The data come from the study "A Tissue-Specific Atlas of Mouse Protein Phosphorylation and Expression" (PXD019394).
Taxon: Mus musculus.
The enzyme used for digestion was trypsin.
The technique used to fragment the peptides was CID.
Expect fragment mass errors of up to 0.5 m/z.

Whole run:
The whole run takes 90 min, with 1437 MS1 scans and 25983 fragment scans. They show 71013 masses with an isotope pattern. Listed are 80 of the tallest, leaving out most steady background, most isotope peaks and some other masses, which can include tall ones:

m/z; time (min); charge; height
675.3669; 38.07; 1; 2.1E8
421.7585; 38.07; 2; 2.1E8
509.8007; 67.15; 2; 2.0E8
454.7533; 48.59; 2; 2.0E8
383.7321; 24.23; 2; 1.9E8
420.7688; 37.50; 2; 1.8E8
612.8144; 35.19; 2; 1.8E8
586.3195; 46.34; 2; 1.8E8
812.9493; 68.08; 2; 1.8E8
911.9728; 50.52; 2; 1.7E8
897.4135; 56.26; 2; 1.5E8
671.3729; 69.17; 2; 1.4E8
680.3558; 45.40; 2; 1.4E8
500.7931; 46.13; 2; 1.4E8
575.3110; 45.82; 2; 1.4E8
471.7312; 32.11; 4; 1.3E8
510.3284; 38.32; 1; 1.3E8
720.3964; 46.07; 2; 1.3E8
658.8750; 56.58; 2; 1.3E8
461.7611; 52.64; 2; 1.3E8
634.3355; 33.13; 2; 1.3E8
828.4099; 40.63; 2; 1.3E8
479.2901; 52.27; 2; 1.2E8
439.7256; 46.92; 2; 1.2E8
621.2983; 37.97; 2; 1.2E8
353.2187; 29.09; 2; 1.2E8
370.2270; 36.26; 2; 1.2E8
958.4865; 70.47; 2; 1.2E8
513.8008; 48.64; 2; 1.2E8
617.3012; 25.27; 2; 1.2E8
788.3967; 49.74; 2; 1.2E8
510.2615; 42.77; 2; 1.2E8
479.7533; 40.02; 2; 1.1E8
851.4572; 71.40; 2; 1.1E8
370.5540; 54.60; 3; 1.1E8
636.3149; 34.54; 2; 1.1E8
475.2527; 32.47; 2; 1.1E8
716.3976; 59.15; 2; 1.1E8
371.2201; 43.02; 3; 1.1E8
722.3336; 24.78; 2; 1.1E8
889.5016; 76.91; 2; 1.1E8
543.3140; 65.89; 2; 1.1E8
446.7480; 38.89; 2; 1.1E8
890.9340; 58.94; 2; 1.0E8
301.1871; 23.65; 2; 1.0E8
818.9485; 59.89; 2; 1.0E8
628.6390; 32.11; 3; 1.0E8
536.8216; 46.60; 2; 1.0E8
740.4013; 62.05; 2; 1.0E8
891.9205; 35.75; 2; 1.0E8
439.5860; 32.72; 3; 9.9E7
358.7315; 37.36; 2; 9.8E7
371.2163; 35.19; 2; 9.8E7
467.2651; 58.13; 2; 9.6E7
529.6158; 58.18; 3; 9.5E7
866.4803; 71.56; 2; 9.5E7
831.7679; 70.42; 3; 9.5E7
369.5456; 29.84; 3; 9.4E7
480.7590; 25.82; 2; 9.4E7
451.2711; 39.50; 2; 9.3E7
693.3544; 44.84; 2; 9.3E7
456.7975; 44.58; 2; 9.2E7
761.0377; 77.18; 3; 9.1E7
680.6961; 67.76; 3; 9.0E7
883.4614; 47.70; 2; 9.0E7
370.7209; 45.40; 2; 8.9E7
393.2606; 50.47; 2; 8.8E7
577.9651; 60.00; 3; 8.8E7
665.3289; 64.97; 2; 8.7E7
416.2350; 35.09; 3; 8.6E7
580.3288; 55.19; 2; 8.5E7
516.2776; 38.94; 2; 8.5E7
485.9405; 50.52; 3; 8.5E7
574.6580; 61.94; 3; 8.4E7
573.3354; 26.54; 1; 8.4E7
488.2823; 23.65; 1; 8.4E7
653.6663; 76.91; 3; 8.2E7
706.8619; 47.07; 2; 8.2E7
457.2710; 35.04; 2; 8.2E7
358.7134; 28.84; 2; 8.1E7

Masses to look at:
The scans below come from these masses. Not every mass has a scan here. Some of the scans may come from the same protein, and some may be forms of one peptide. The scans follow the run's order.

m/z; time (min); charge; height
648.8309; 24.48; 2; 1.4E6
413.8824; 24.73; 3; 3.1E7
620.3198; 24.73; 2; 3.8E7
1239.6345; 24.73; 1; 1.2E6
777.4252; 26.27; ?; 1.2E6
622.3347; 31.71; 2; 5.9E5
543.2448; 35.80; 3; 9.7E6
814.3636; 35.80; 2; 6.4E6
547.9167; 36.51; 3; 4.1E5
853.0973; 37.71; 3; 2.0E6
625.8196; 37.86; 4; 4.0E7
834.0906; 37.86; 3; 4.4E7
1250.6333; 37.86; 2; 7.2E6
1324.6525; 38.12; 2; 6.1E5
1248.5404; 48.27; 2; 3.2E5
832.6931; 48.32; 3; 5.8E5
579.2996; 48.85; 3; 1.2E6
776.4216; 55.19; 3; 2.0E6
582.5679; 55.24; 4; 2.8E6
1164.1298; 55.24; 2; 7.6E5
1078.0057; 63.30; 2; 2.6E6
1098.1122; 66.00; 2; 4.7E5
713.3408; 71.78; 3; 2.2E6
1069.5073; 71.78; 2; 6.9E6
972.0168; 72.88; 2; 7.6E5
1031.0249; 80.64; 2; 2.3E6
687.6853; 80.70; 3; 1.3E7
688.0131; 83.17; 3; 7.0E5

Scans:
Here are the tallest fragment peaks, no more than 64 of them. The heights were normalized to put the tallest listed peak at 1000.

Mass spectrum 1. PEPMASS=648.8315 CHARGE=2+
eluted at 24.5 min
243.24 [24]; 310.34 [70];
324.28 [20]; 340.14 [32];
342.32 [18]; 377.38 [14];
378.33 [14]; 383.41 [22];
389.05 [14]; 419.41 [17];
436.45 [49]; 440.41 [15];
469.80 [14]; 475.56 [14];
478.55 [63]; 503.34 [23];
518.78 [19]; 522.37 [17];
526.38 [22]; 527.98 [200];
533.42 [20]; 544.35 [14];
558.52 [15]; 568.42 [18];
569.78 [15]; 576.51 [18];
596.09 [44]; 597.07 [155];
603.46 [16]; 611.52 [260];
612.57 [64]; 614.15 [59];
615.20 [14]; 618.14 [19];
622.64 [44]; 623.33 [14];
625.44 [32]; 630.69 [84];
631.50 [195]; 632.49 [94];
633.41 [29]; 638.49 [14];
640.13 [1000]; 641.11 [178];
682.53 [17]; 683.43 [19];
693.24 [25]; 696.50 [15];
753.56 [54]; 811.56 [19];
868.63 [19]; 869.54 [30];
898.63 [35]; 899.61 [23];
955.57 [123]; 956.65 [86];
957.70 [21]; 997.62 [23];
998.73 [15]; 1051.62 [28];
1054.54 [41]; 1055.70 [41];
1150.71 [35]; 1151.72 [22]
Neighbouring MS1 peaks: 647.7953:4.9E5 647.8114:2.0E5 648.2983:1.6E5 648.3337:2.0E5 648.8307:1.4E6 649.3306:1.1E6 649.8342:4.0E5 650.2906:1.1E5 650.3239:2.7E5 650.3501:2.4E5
Labelled peaks:
753.56 → y6
955.57 → y8
478.55 → y8 2+
1054.54 → y9
527.98 → y9 2+
243.24 → b2
1051.62 → b9
526.38 → b5-H2O
640.13 → precursor-H2O 2+
956.65 → y8 isotope
Assignment: ELVSDANQH[Carbamidomethyl]VK
Confidence: 70%
Also possible: none in contention
From: Serine/threonine-protein phosphatase 2A 65 kDa regulatory subunit A alpha isoform (Ppp2r1a, Q76MZ3), if the peptide is right

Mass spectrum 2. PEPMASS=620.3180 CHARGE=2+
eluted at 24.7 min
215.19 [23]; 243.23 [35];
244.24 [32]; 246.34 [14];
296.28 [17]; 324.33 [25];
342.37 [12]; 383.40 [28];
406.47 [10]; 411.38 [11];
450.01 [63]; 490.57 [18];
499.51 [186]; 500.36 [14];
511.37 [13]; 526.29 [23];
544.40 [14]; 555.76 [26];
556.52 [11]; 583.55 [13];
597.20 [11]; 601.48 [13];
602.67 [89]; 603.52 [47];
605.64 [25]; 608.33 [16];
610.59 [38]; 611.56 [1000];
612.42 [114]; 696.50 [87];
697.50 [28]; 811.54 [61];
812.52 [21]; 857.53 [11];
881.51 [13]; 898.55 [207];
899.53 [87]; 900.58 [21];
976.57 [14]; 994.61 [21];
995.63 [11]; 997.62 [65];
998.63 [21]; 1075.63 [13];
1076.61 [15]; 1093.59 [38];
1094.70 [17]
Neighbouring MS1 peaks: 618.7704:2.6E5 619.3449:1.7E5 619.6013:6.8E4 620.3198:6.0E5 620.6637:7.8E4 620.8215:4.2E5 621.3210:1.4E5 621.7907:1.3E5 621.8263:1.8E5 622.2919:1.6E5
Labelled peaks:
383.40 → y3
511.37 → y4
696.50 → y6
811.54 → y7
898.55 → y8
450.01 → y8 2+
997.62 → y9
499.51 → y9 2+
243.23 → b2
544.40 → b5
857.53 → b8
994.61 → b9
1093.59 → b10
324.33 → b3-H2O
526.29 → b5-H2O
976.57 → b9-H2O
1075.63 → b10-H2O
215.19 → a2
611.56 → precursor-H2O 2+
697.50 → y6 isotope
812.52 → y7 isotope
899.53 → y8 isotope
995.63 → b9 isotope
998.63 → y9 isotope
1094.70 → b10 isotope
Assignment: ELVSDANQHVK
Confidence: 99%
Also possible: none in contention
From: Serine/threonine-protein phosphatase 2A 65 kDa regulatory subunit A alpha isoform (Ppp2r1a, Q76MZ3)

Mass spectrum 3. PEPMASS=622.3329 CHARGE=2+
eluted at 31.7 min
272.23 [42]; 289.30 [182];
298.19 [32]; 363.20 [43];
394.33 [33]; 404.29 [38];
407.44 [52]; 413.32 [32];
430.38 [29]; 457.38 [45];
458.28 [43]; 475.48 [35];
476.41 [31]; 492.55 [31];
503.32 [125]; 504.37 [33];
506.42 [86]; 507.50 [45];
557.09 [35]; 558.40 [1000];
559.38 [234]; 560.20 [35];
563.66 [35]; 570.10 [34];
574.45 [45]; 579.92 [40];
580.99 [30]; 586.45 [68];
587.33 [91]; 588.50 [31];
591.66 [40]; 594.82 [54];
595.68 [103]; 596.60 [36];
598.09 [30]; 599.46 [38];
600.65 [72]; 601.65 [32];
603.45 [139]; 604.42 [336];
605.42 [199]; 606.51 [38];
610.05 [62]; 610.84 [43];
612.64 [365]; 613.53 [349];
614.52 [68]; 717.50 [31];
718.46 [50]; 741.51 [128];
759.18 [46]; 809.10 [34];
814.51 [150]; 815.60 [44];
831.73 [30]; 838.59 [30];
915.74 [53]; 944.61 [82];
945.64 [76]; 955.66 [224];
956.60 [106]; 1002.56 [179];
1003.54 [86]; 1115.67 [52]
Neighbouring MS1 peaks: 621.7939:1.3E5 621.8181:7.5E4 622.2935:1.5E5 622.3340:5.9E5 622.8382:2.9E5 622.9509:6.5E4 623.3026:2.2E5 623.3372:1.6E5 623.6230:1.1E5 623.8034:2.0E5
Labelled peaks:
289.30 → y2
404.29 → y3
503.32 → y4
717.50 → y6
814.51 → y7
1002.56 → y9
1115.67 → y10
558.40 → y10 2+
430.38 → b4
741.51 → b7
955.66 → b9
272.23 → y2-NH3
413.32 → b4-NH3
504.37 → y4 isotope
815.60 → y7 isotope
956.60 → b9 isotope
1003.54 → y9 isotope
Assignment: KISTPVDVN[Deamidated]NR
Confidence: 98%
Also possible: none in contention
From: T-complex protein 1 subunit gamma (Cct3, P80318)

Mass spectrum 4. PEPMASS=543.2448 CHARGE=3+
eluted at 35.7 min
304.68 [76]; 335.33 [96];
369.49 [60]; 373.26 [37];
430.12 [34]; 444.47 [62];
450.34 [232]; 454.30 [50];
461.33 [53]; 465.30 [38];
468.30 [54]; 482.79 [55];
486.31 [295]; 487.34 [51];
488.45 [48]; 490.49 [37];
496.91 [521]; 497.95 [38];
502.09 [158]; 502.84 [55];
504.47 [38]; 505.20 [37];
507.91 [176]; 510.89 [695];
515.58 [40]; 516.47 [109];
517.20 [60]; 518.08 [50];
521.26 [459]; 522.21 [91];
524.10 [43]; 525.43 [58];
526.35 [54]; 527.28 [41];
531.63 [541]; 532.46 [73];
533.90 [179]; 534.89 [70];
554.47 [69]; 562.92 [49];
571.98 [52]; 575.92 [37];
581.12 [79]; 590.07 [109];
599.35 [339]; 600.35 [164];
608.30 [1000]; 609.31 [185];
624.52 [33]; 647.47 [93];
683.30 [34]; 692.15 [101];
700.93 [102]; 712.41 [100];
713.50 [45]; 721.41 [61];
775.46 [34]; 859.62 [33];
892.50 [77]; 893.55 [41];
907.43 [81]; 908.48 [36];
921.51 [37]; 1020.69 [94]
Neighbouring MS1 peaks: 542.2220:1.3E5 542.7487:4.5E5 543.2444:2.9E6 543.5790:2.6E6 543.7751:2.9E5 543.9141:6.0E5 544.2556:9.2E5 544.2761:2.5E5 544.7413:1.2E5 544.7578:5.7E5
Labelled peaks:
335.33 → y2
450.34 → y3
521.26 → y4
608.30 → y5
721.41 → y6
482.79 → y8 2+
562.92 → y9 2+
700.93 → y11 2+
504.47 → b4
907.43 → b7
454.30 → b7 2+
1020.69 → b8
510.89 → b8 2+
590.07 → b10 2+
692.15 → y11-H2O 2+
486.31 → b4-H2O
502.09 → b8-H2O 2+
647.47 → b11 2+ or b5-NH3
522.21 → y4 isotope
609.31 → y5 isotope
908.48 → b7 isotope
Assignment: VKEFC[Carbamidomethyl]ENLSADC[Carbamidomethyl]R
Confidence: 99%
Also possible: none in contention
From: Serine/threonine-protein phosphatase 2A 65 kDa regulatory subunit A alpha isoform (Ppp2r1a, Q76MZ3)

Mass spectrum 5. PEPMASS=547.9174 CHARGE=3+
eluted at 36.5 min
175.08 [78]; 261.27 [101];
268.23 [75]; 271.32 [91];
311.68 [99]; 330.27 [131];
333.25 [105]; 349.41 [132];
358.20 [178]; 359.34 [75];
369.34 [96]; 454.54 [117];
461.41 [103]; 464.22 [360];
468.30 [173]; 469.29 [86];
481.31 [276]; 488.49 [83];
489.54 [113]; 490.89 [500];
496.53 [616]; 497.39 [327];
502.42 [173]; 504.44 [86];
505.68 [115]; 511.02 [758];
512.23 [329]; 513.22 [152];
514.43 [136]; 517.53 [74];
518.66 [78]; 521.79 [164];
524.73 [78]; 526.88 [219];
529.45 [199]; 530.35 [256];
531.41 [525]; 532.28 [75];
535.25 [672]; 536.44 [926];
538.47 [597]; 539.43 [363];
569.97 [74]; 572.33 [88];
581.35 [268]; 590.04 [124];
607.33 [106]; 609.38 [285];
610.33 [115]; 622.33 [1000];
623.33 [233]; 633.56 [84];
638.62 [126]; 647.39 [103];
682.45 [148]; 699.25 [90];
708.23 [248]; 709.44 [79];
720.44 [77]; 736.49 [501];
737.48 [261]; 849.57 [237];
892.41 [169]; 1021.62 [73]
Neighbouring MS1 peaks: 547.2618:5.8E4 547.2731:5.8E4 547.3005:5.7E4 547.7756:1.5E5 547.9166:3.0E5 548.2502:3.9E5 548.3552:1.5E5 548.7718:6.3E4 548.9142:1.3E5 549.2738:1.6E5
Against scan 4, the neutral mass is about 14.02 Da heavier. Recurring here: scan 4's b4, b7 2+, b8 2+ and b10 2+. Moved by the same mass, divided by the ion's charge: that scan's y2 to 349.41, y3 to 464.22, y4 to 535.25, y5 to 622.33, y9 2+ to 569.97.
Labelled peaks:
349.41 → y2
464.22 → y3
535.25 → y4
268.23 → y4 2+
622.33 → y5
311.68 → y5 2+
849.57 → y7
569.97 → y9 2+
708.23 → y11 2+
504.44 → b4
454.54 → b7 2+
511.02 → b8 2+
590.04 → b10 2+
647.39 → b11 2+ or b5-NH3
623.33 → y5 isotope
Assignment: VKEFC[Carbamidomethyl]ENLSADC[Propionamide]R
Confidence: 75%
Also possible: none in contention
From: Serine/threonine-protein phosphatase 2A 65 kDa regulatory subunit A alpha isoform (Ppp2r1a, Q76MZ3), if the peptide is right

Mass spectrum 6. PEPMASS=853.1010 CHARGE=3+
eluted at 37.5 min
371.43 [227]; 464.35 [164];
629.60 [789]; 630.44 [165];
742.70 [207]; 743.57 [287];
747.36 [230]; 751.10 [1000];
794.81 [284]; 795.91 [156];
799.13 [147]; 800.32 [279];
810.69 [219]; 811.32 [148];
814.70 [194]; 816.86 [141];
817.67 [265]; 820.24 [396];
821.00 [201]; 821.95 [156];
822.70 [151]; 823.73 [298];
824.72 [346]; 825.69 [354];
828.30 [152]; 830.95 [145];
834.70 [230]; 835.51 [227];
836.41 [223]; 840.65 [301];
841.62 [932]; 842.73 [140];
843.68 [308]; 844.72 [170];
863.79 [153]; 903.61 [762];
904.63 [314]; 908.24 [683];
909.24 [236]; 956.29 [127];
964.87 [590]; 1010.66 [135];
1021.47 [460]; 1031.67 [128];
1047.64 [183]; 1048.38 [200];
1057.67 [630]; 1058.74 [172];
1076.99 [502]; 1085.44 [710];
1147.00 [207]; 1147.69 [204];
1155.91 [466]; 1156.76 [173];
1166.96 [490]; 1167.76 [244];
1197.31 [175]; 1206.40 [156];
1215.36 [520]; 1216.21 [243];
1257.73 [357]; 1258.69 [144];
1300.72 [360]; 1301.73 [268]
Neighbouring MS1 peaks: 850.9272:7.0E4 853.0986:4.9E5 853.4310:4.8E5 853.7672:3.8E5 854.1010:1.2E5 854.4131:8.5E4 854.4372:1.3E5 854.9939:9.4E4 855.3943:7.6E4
Labelled peaks:
464.35 → y4
903.61 → y8
1031.67 → y9
1257.73 → y11
629.60 → y11 2+
751.10 → y13 2+
908.24 → y16 2+
964.87 → y17 2+
1021.47 → y18 2+
1085.44 → y19 2+
1166.96 → y20 2+
1215.36 → y21 2+
810.69 → y21 3+
743.57 → b6
814.70 → b7
1057.67 → b9
1300.72 → b11
828.30 → b14 2+
1047.64 → b18 2+
1155.91 → b20 2+
1197.31 → b21-H2O 2+
1206.40 → b21 2+ or y21-H2O 2+
904.63 → y8 isotope
1058.74 → b9 isotope
1258.69 → y11 isotope
1301.73 → b11 isotope
Assignment: KPYQLIAQDNEPEKPVAD[Carbamidomethyl]SETK
Confidence: 60%
Also possible: none in contention
From: Excitatory amino acid transporter 1 (Slc1a3, P56564), if the peptide is right

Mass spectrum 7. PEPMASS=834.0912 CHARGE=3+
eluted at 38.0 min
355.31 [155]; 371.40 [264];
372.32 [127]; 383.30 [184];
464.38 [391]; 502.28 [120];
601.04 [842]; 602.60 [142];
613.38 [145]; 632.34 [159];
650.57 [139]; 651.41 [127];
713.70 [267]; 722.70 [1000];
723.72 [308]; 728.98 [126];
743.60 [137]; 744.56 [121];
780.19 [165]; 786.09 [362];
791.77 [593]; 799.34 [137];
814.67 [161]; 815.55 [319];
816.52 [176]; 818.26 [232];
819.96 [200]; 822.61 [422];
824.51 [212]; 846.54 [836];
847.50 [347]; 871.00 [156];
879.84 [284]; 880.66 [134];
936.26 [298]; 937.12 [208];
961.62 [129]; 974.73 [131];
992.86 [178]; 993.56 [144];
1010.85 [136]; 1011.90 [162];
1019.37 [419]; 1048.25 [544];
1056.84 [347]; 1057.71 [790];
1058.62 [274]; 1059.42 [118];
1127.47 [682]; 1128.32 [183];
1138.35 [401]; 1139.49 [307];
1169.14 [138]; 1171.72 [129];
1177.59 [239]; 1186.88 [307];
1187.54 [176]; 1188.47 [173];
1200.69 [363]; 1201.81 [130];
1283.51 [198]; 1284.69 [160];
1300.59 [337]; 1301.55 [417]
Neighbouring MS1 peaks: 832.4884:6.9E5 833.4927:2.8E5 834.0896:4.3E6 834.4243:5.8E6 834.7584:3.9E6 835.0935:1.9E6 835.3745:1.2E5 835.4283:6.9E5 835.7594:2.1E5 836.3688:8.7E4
Labelled peaks:
464.38 → y4
846.54 → y8
974.73 → y9
1200.69 → y11
601.04 → y11 2+
722.70 → y13 2+
780.19 → y14 2+
879.84 → y16 2+
936.26 → y17 2+
992.86 → y18 2+
1056.84 → y19 2+
1138.35 → y20 2+
1186.88 → y21 2+
791.77 → y21 3+
743.60 → b6
814.67 → b7
1057.71 → b9
1171.72 → b10
961.62 → b17 2+
1019.37 → b18 2+
1127.47 → b20 2+
632.34 → y6-H2O
371.40 → b3-H2O
1177.59 → b21 2+ or y21-H2O 2+
847.50 → y8 isotope
1058.62 → b9 isotope
1201.81 → y11 isotope
Assignment: KPYQLIAQDNEPEKPVADSETK
Confidence: 99%
Also possible: none in contention
From: Excitatory amino acid transporter 1 (Slc1a3, P56564)

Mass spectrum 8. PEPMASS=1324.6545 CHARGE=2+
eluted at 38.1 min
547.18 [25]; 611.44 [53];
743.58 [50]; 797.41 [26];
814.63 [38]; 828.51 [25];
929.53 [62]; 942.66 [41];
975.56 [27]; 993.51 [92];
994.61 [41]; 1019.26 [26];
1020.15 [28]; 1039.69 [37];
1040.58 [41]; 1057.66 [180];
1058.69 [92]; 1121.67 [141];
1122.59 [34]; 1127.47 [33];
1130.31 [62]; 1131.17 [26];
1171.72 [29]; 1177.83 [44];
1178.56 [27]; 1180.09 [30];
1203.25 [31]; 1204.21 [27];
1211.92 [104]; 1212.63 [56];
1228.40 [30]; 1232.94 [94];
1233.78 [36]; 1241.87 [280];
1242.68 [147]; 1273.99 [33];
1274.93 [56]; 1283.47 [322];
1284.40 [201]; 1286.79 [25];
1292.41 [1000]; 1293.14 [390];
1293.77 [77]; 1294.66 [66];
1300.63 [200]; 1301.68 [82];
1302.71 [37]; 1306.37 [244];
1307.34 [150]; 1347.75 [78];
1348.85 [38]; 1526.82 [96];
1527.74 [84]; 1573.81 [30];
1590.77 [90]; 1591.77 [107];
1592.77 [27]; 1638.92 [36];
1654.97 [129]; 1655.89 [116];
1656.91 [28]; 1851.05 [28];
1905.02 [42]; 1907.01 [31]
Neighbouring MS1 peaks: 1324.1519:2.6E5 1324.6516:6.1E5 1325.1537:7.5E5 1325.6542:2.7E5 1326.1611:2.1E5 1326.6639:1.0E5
Labelled peaks:
611.44 → y5
797.41 → y7
993.51 → y9
1121.67 → y10
1347.75 → y12
1590.77 → y14
1130.31 → y20 2+
1211.92 → y21 2+
743.58 → b6
814.63 → b7
942.66 → b8
1057.66 → b9
1171.72 → b10
1300.63 → b11
1526.82 → b13
1654.97 → b14
1851.05 → b16
1241.87 → b22 2+
975.56 → y9-H2O
1573.81 → y14-NH3
1039.69 → b9-H2O
1040.58 → b9-NH3
994.61 → y9 isotope
1058.69 → b9 isotope
1122.59 → y10 isotope
1301.68 → b11 isotope
1348.85 → y12 isotope
1527.74 → b13 isotope
1591.77 → y14 isotope
1655.89 → b14 isotope
Assignment: KPYQLIAQDNEPEKPVADSETKM[Oxidation] selected as M+1
Confidence: 98%
Also possible: none in contention
From: Excitatory amino acid transporter 1 (Slc1a3, P56564)

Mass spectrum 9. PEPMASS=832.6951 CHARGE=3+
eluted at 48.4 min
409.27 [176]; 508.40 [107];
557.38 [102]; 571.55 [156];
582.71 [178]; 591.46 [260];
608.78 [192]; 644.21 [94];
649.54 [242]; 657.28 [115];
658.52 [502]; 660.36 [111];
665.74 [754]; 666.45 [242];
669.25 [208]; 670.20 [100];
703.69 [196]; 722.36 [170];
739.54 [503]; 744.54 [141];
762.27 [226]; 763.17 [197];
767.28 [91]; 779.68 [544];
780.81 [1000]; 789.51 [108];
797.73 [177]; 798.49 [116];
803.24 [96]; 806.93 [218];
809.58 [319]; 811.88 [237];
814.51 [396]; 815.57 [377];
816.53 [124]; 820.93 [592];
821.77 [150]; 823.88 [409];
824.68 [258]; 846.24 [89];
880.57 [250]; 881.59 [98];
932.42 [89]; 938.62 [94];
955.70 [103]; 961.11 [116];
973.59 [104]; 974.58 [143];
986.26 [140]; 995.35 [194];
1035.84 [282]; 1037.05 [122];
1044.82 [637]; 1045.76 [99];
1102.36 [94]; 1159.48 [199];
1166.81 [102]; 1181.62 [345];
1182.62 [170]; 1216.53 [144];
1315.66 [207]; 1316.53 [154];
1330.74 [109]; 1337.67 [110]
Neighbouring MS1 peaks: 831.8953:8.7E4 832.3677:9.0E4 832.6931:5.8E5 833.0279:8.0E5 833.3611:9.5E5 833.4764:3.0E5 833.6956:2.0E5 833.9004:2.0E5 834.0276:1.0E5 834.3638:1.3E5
Labelled peaks:
409.27 → y3
508.40 → y4
722.36 → y6
779.68 → y7
880.57 → y8
1181.62 → y11
591.46 → y11 2+
1337.67 → y13
973.59 → b8
1159.48 → b9
1216.53 → b10
1315.66 → b11
658.52 → b11 2+
744.54 → b13 2+
938.62 → b17 2+
995.35 → b18 2+
1044.82 → b19 2+
1102.36 → b20 2+
649.54 → b11-H2O 2+
881.59 → y8 isotope
1182.62 → y11 isotope
1316.53 → b11 isotope
Assignment: HTQESC[Carbamidomethyl]ETWGVN[Deamidated]GETGTLVDM[Oxidation]K
Confidence: 95%
Also possible: none in contention
From: T-complex protein 1 subunit gamma (Cct3, P80318)

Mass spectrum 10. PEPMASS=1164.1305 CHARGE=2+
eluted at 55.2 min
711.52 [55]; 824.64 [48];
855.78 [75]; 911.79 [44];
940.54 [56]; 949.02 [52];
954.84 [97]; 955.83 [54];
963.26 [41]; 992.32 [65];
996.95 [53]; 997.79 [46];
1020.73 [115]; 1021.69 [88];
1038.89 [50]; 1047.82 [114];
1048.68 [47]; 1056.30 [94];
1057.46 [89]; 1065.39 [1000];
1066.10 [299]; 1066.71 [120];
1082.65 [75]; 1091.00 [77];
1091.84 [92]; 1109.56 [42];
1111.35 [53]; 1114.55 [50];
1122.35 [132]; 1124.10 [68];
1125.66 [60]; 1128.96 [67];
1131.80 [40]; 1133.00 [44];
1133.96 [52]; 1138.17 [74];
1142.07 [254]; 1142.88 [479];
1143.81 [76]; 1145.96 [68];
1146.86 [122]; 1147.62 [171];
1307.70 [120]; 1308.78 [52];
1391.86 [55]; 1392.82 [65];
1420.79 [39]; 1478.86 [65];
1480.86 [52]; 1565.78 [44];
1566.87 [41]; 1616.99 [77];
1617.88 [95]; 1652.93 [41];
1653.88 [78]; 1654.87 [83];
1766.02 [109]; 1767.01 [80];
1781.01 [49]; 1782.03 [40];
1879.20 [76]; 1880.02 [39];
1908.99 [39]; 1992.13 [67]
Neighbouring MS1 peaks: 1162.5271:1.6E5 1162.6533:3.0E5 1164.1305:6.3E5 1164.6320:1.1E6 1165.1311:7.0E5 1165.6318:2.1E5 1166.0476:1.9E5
Labelled peaks:
711.52 → y5
824.64 → y6
1020.73 → y8
1391.86 → y11
1478.86 → y12
1565.78 → y13
1652.93 → y14
1766.02 → y15
1879.20 → y16
1992.13 → y17
1065.39 → y18 2+
1307.70 → b12
1616.99 → b15
954.84 → b17 2+
1047.82 → b18 2+
1056.30 → y18-H2O 2+
1021.69 → y8 isotope
1308.78 → b12 isotope
1566.87 → y13 isotope
1617.88 → b15 isotope
1767.01 → y15 isotope
1880.02 → y16 isotope
Assignment: TPHLILSSSSQRPVIYQWSK
Confidence: 99%
Also possible: none in contention
From: Leucine-rich glioma-inactivated protein 1 (Lgi1, Q9JIA1)

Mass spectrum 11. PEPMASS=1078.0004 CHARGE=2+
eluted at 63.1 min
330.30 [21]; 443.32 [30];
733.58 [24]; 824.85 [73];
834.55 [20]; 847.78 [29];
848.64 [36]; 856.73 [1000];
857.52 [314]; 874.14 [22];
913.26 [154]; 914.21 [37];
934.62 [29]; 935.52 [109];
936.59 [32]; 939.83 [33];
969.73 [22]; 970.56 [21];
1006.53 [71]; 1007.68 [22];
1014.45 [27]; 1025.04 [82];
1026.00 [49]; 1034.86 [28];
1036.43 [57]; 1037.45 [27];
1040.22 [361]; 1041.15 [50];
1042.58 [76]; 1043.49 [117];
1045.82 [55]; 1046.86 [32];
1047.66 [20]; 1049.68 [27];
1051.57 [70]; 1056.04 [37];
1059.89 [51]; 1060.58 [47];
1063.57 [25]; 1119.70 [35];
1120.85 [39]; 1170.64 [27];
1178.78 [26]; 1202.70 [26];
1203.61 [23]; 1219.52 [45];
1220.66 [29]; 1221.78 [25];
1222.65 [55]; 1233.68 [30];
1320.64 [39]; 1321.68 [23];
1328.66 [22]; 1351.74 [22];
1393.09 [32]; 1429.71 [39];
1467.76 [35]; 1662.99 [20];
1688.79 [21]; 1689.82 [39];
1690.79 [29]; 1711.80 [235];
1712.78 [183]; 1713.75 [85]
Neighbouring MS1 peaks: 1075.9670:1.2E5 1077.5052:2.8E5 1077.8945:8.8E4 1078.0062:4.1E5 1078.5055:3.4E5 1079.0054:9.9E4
Labelled peaks:
733.58 → y6
935.52 → y8
1006.53 → y9
1119.70 → y10
856.73 → y15 2+
913.26 → y16 2+
330.30 → b3
443.32 → b4
834.55 → b7
1036.43 → b9
1202.70 → b11-H2O
936.59 → y8 isotope
1007.68 → y9 isotope
1037.45 → b9 isotope
Assignment: SEIIPM[Oxidation]FSN[Deamidated]LASDEQDSVR
Confidence: 75%
Also possible: SEIIPM[Oxidation]FSNLASDEQDSVR selected as M+1 (confidence 10%)
From: Serine/threonine-protein phosphatase 2A 65 kDa regulatory subunit A alpha isoform (Ppp2r1a, Q76MZ3)

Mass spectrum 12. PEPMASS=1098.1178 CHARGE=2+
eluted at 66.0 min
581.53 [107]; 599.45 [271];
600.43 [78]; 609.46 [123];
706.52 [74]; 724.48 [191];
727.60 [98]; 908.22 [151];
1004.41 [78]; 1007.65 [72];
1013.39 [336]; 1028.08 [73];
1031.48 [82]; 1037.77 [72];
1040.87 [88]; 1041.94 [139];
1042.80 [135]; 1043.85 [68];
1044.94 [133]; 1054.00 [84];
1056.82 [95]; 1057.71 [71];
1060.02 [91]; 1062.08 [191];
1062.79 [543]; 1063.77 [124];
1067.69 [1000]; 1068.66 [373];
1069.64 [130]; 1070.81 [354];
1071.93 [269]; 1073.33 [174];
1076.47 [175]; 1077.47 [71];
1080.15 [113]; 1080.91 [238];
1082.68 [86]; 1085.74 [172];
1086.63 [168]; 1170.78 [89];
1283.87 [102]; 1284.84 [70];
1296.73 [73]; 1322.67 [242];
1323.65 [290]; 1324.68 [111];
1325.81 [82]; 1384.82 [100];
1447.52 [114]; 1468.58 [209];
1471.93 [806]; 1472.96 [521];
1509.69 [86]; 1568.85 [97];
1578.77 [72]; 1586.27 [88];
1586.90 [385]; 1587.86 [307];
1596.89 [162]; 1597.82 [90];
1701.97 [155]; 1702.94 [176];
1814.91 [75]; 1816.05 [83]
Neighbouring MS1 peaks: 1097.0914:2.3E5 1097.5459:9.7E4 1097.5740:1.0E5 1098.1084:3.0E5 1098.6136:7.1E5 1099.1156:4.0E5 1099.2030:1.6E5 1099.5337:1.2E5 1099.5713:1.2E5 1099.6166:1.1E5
Labelled peaks:
599.45 → y5
727.60 → y6
1170.78 → y10
1283.87 → y11
1384.82 → y12
1471.93 → y13
1586.90 → y14
1701.97 → y15
1814.91 → y16
908.22 → y16 2+
1013.39 → y18 2+
609.46 → b6
724.48 → b7
1596.89 → b15
706.52 → b7-H2O
1007.65 → b10-H2O
1578.77 → b15-H2O
581.53 → a6 or y5-H2O
1568.85 → y14-H2O or a15
600.43 → y5 isotope
1284.84 → y11 isotope
1472.96 → y13 isotope
1587.86 → y14 isotope
1597.82 → b15 isotope
1702.94 → y15 isotope
1816.05 → y16 isotope
Assignment: IGPILDN[Deamidated]STLQSEVKPILEK
Confidence: 99%
Also possible: none in contention
From: Serine/threonine-protein phosphatase 2A 65 kDa regulatory subunit A alpha isoform (Ppp2r1a, Q76MZ3)

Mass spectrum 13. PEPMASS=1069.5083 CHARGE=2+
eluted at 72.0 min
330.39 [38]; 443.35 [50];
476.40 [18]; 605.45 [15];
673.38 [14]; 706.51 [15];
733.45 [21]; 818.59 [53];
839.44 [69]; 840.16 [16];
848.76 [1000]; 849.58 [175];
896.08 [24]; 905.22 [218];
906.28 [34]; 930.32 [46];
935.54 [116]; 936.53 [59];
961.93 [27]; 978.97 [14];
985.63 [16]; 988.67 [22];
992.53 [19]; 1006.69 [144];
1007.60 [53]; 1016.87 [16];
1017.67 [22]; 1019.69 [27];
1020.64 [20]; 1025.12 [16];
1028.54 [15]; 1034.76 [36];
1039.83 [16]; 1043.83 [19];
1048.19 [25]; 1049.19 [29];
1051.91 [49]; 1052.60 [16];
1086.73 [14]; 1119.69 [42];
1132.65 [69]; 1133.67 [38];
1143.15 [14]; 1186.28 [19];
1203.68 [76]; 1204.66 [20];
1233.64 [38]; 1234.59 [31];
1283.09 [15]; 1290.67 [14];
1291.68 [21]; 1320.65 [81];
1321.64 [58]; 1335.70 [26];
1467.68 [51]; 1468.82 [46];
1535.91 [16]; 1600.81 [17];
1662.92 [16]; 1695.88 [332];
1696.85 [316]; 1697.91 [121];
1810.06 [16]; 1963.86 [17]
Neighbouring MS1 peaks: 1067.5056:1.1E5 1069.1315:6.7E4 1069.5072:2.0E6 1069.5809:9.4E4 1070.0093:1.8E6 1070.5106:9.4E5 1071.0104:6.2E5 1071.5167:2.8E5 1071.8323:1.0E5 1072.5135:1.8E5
Labelled peaks:
476.40 → y4
733.45 → y6
935.54 → y8
1006.69 → y9
1119.69 → y10
1233.64 → y11
1320.65 → y12
1467.68 → y13
1695.88 → y15
905.22 → y16 2+
330.39 → b3
443.35 → b4
818.59 → b7
1019.69 → b9
1132.65 → b10
1203.68 → b11
1662.92 → b15
988.67 → y9-H2O
839.44 → y15-H2O 2+
896.08 → y16-H2O 2+
848.76 → y15 2+ or y7
936.53 → y8 isotope
1007.60 → y9 isotope
1020.64 → b9 isotope
1133.67 → b10 isotope
1204.66 → b11 isotope
1234.59 → y11 isotope
1321.64 → y12 isotope
1468.82 → y13 isotope
1696.85 → y15 isotope
Assignment: SEIIPMFSNLASDEQDSVR
Confidence: 99%
Also possible: none in contention
From: Serine/threonine-protein phosphatase 2A 65 kDa regulatory subunit A alpha isoform (Ppp2r1a, Q76MZ3)

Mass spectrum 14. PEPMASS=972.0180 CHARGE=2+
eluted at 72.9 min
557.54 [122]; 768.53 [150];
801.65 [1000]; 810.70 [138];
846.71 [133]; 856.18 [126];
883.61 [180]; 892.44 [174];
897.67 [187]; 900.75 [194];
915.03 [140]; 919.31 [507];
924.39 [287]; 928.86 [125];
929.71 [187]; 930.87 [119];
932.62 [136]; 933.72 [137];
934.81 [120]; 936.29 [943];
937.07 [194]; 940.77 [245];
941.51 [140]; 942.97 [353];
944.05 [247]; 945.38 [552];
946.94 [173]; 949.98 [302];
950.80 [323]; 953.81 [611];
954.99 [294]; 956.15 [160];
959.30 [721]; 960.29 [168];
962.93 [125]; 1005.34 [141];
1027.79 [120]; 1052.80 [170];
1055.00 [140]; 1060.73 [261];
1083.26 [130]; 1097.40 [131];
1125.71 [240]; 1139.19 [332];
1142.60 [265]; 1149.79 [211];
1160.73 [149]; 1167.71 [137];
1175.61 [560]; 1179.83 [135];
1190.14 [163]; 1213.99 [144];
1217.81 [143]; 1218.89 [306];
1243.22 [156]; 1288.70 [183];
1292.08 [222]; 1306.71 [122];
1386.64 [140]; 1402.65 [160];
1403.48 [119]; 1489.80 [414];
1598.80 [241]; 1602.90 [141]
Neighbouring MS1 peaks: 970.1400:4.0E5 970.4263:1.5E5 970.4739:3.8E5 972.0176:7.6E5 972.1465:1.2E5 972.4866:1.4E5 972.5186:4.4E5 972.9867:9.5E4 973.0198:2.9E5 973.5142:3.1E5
Labelled peaks:
557.54 → y5
801.65 → y7
900.75 → y8
1060.73 → y9
1175.61 → y10
1288.70 → y11
1402.65 → y12
1489.80 → y13
1602.90 → y14
768.53 → b7
883.61 → b8
1142.60 → b10
1386.64 → b12
1598.80 → b14
1125.71 → b10-NH3
962.93 → precursor-H2O 2+
1403.48 → y12 isotope
Assignment: LNIISNLDC[Carbamidomethyl]VN[Deamidated]EVIGIR
Confidence: 95%
Also possible: none in contention
From: Serine/threonine-protein phosphatase 2A 65 kDa regulatory subunit A alpha isoform (Ppp2r1a, Q76MZ3) (or a close relative)

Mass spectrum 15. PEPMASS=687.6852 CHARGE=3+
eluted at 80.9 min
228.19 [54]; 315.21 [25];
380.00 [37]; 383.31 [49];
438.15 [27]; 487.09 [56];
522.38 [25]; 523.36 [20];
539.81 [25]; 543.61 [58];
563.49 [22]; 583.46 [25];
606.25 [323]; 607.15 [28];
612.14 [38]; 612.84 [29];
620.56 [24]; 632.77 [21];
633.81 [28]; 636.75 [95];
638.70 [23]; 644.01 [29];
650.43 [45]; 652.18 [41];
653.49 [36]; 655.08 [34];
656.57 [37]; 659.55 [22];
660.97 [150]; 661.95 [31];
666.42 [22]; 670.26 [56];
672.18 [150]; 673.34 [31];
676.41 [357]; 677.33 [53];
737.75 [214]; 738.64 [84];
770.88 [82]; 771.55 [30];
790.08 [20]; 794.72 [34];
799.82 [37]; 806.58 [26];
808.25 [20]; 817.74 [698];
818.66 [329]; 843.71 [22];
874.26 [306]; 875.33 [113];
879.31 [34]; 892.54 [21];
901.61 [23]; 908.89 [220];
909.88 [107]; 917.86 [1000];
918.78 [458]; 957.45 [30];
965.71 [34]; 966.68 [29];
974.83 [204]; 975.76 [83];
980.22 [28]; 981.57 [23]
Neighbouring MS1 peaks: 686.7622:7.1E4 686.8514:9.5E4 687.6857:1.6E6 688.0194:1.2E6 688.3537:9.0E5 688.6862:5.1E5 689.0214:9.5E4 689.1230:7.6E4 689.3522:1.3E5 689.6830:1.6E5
Labelled peaks:
522.38 → y4
636.75 → y10 2+
672.18 → y11 2+
737.75 → y12 2+
817.74 → y13 2+
874.26 → y14 2+
917.86 → y15 2+
974.83 → y16 2+
228.19 → b2
315.21 → b3
908.89 → y15-H2O 2+ or y15-NH3 2+
Assignment: LNSLC[Carbamidomethyl]MAWLVDHVYAIR
Confidence: 99%
Also possible: none in contention
From: Serine/threonine-protein phosphatase 2A 65 kDa regulatory subunit A alpha isoform (Ppp2r1a, Q76MZ3) (or a close relative)

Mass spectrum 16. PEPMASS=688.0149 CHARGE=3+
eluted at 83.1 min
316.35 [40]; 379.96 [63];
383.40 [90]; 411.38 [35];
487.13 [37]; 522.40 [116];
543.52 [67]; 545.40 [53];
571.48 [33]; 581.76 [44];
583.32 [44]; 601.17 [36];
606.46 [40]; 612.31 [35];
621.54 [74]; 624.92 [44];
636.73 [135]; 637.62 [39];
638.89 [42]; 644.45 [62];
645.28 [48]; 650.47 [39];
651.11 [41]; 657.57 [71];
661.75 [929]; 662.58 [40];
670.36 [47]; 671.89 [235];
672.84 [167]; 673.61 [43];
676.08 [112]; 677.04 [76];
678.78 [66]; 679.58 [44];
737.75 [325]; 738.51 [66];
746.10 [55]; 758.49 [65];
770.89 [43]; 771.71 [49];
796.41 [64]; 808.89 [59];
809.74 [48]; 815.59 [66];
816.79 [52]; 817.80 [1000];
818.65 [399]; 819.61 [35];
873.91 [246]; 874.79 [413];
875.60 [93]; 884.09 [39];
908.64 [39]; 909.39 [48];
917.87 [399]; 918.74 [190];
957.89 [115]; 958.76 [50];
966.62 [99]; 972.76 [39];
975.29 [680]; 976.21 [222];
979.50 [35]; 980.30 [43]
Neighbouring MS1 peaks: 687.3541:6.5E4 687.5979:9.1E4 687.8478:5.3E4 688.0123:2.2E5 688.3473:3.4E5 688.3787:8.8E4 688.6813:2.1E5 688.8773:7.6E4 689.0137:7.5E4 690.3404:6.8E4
Labelled peaks:
522.40 → y4
621.54 → y5
758.49 → y6
972.76 → y8
543.52 → y9 2+
636.73 → y10 2+
671.89 → y11 2+
737.75 → y12 2+
817.80 → y13 2+
917.87 → y15 2+
975.29 → y16 2+
316.35 → b3
411.38 → b4-H2O
873.91 → y14 2+ or y7
Assignment: LN[Deamidated]SLC[Carbamidomethyl]MAWLVDHVYAIR
Confidence: 25%
Also possible: none in contention
From: Serine/threonine-protein phosphatase 2A 65 kDa regulatory subunit A alpha isoform (Ppp2r1a, Q76MZ3) (or a close relative), if the peptide is right

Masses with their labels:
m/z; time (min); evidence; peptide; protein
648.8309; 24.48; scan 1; ELVSDANQH[Carbamidomethyl]VK (uncertain); Ppp2r1a, if the peptide is right
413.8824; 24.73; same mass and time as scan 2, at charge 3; ELVSDANQHVK; Ppp2r1a
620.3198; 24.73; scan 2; ELVSDANQHVK; Ppp2r1a
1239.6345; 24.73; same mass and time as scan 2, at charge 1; ELVSDANQHVK; Ppp2r1a
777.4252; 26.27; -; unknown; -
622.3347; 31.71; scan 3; KISTPVDVN[Deamidated]NR; Cct3
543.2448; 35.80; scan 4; VKEFC[Carbamidomethyl]ENLSADC[Carbamidomethyl]R; Ppp2r1a
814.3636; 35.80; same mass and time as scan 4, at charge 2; VKEFC[Carbamidomethyl]ENLSADC[Carbamidomethyl]R; Ppp2r1a
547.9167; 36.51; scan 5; VKEFC[Carbamidomethyl]ENLSADC[Propionamide]R (uncertain); Ppp2r1a, if the peptide is right
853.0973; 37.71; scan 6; KPYQLIAQDNEPEKPVAD[Carbamidomethyl]SETK (uncertain); Slc1a3, if the peptide is right
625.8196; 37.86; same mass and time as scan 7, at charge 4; KPYQLIAQDNEPEKPVADSETK; Slc1a3
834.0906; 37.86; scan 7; KPYQLIAQDNEPEKPVADSETK; Slc1a3
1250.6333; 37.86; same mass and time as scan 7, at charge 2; KPYQLIAQDNEPEKPVADSETK; Slc1a3
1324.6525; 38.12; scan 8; KPYQLIAQDNEPEKPVADSETKM[Oxidation] selected as M+1; Slc1a3
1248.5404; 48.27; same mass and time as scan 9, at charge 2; HTQESC[Carbamidomethyl]ETWGVN[Deamidated]GETGTLVDM[Oxidation]K; Cct3
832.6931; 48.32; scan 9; HTQESC[Carbamidomethyl]ETWGVN[Deamidated]GETGTLVDM[Oxidation]K; Cct3
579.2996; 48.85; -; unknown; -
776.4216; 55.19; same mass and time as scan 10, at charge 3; TPHLILSSSSQRPVIYQWSK; Lgi1
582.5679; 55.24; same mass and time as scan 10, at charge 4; TPHLILSSSSQRPVIYQWSK; Lgi1
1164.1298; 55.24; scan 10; TPHLILSSSSQRPVIYQWSK; Lgi1
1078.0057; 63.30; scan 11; SEIIPM[Oxidation]FSN[Deamidated]LASDEQDSVR (uncertain); Ppp2r1a
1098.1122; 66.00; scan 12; IGPILDN[Deamidated]STLQSEVKPILEK; Ppp2r1a
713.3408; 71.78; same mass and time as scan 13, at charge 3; SEIIPMFSNLASDEQDSVR; Ppp2r1a
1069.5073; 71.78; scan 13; SEIIPMFSNLASDEQDSVR; Ppp2r1a
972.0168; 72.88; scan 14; LNIISNLDC[Carbamidomethyl]VN[Deamidated]EVIGIR; Ppp2r1a (or a close relative)
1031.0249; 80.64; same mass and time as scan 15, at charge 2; LNSLC[Carbamidomethyl]MAWLVDHVYAIR; Ppp2r1a (or a close relative)
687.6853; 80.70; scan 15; LNSLC[Carbamidomethyl]MAWLVDHVYAIR; Ppp2r1a (or a close relative)
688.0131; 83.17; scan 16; LN[Deamidated]SLC[Carbamidomethyl]MAWLVDHVYAIR (only a guess); Ppp2r1a (or a close relative), if the peptide is right

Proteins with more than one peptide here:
- Scans 2, 4, 11, 12, 13, 14 and 15: 6 peptides of Serine/threonine-protein phosphatase 2A 65 kDa regulatory subunit A alpha isoform (Ppp2r1a, Q76MZ3). These scans cover residues 203-221, 306-318, 332-342, 382-398, 443-459 and 547-566 of its 589 residues. 2 of the peptides could also come from a close relative. Scans 1, 5 and 16 may belong here too.
- Scans 3 and 9: 2 peptides of T-complex protein 1 subunit gamma (Cct3, P80318). These scans cover residues 139-149 and 470-491 of its 545 residues.
- Scans 7 and 8: 2 peptides of Excitatory amino acid transporter 1 (Slc1a3, P56564). These scans cover residues 521-543 of its 543 residues. Scan 6 may belong here too.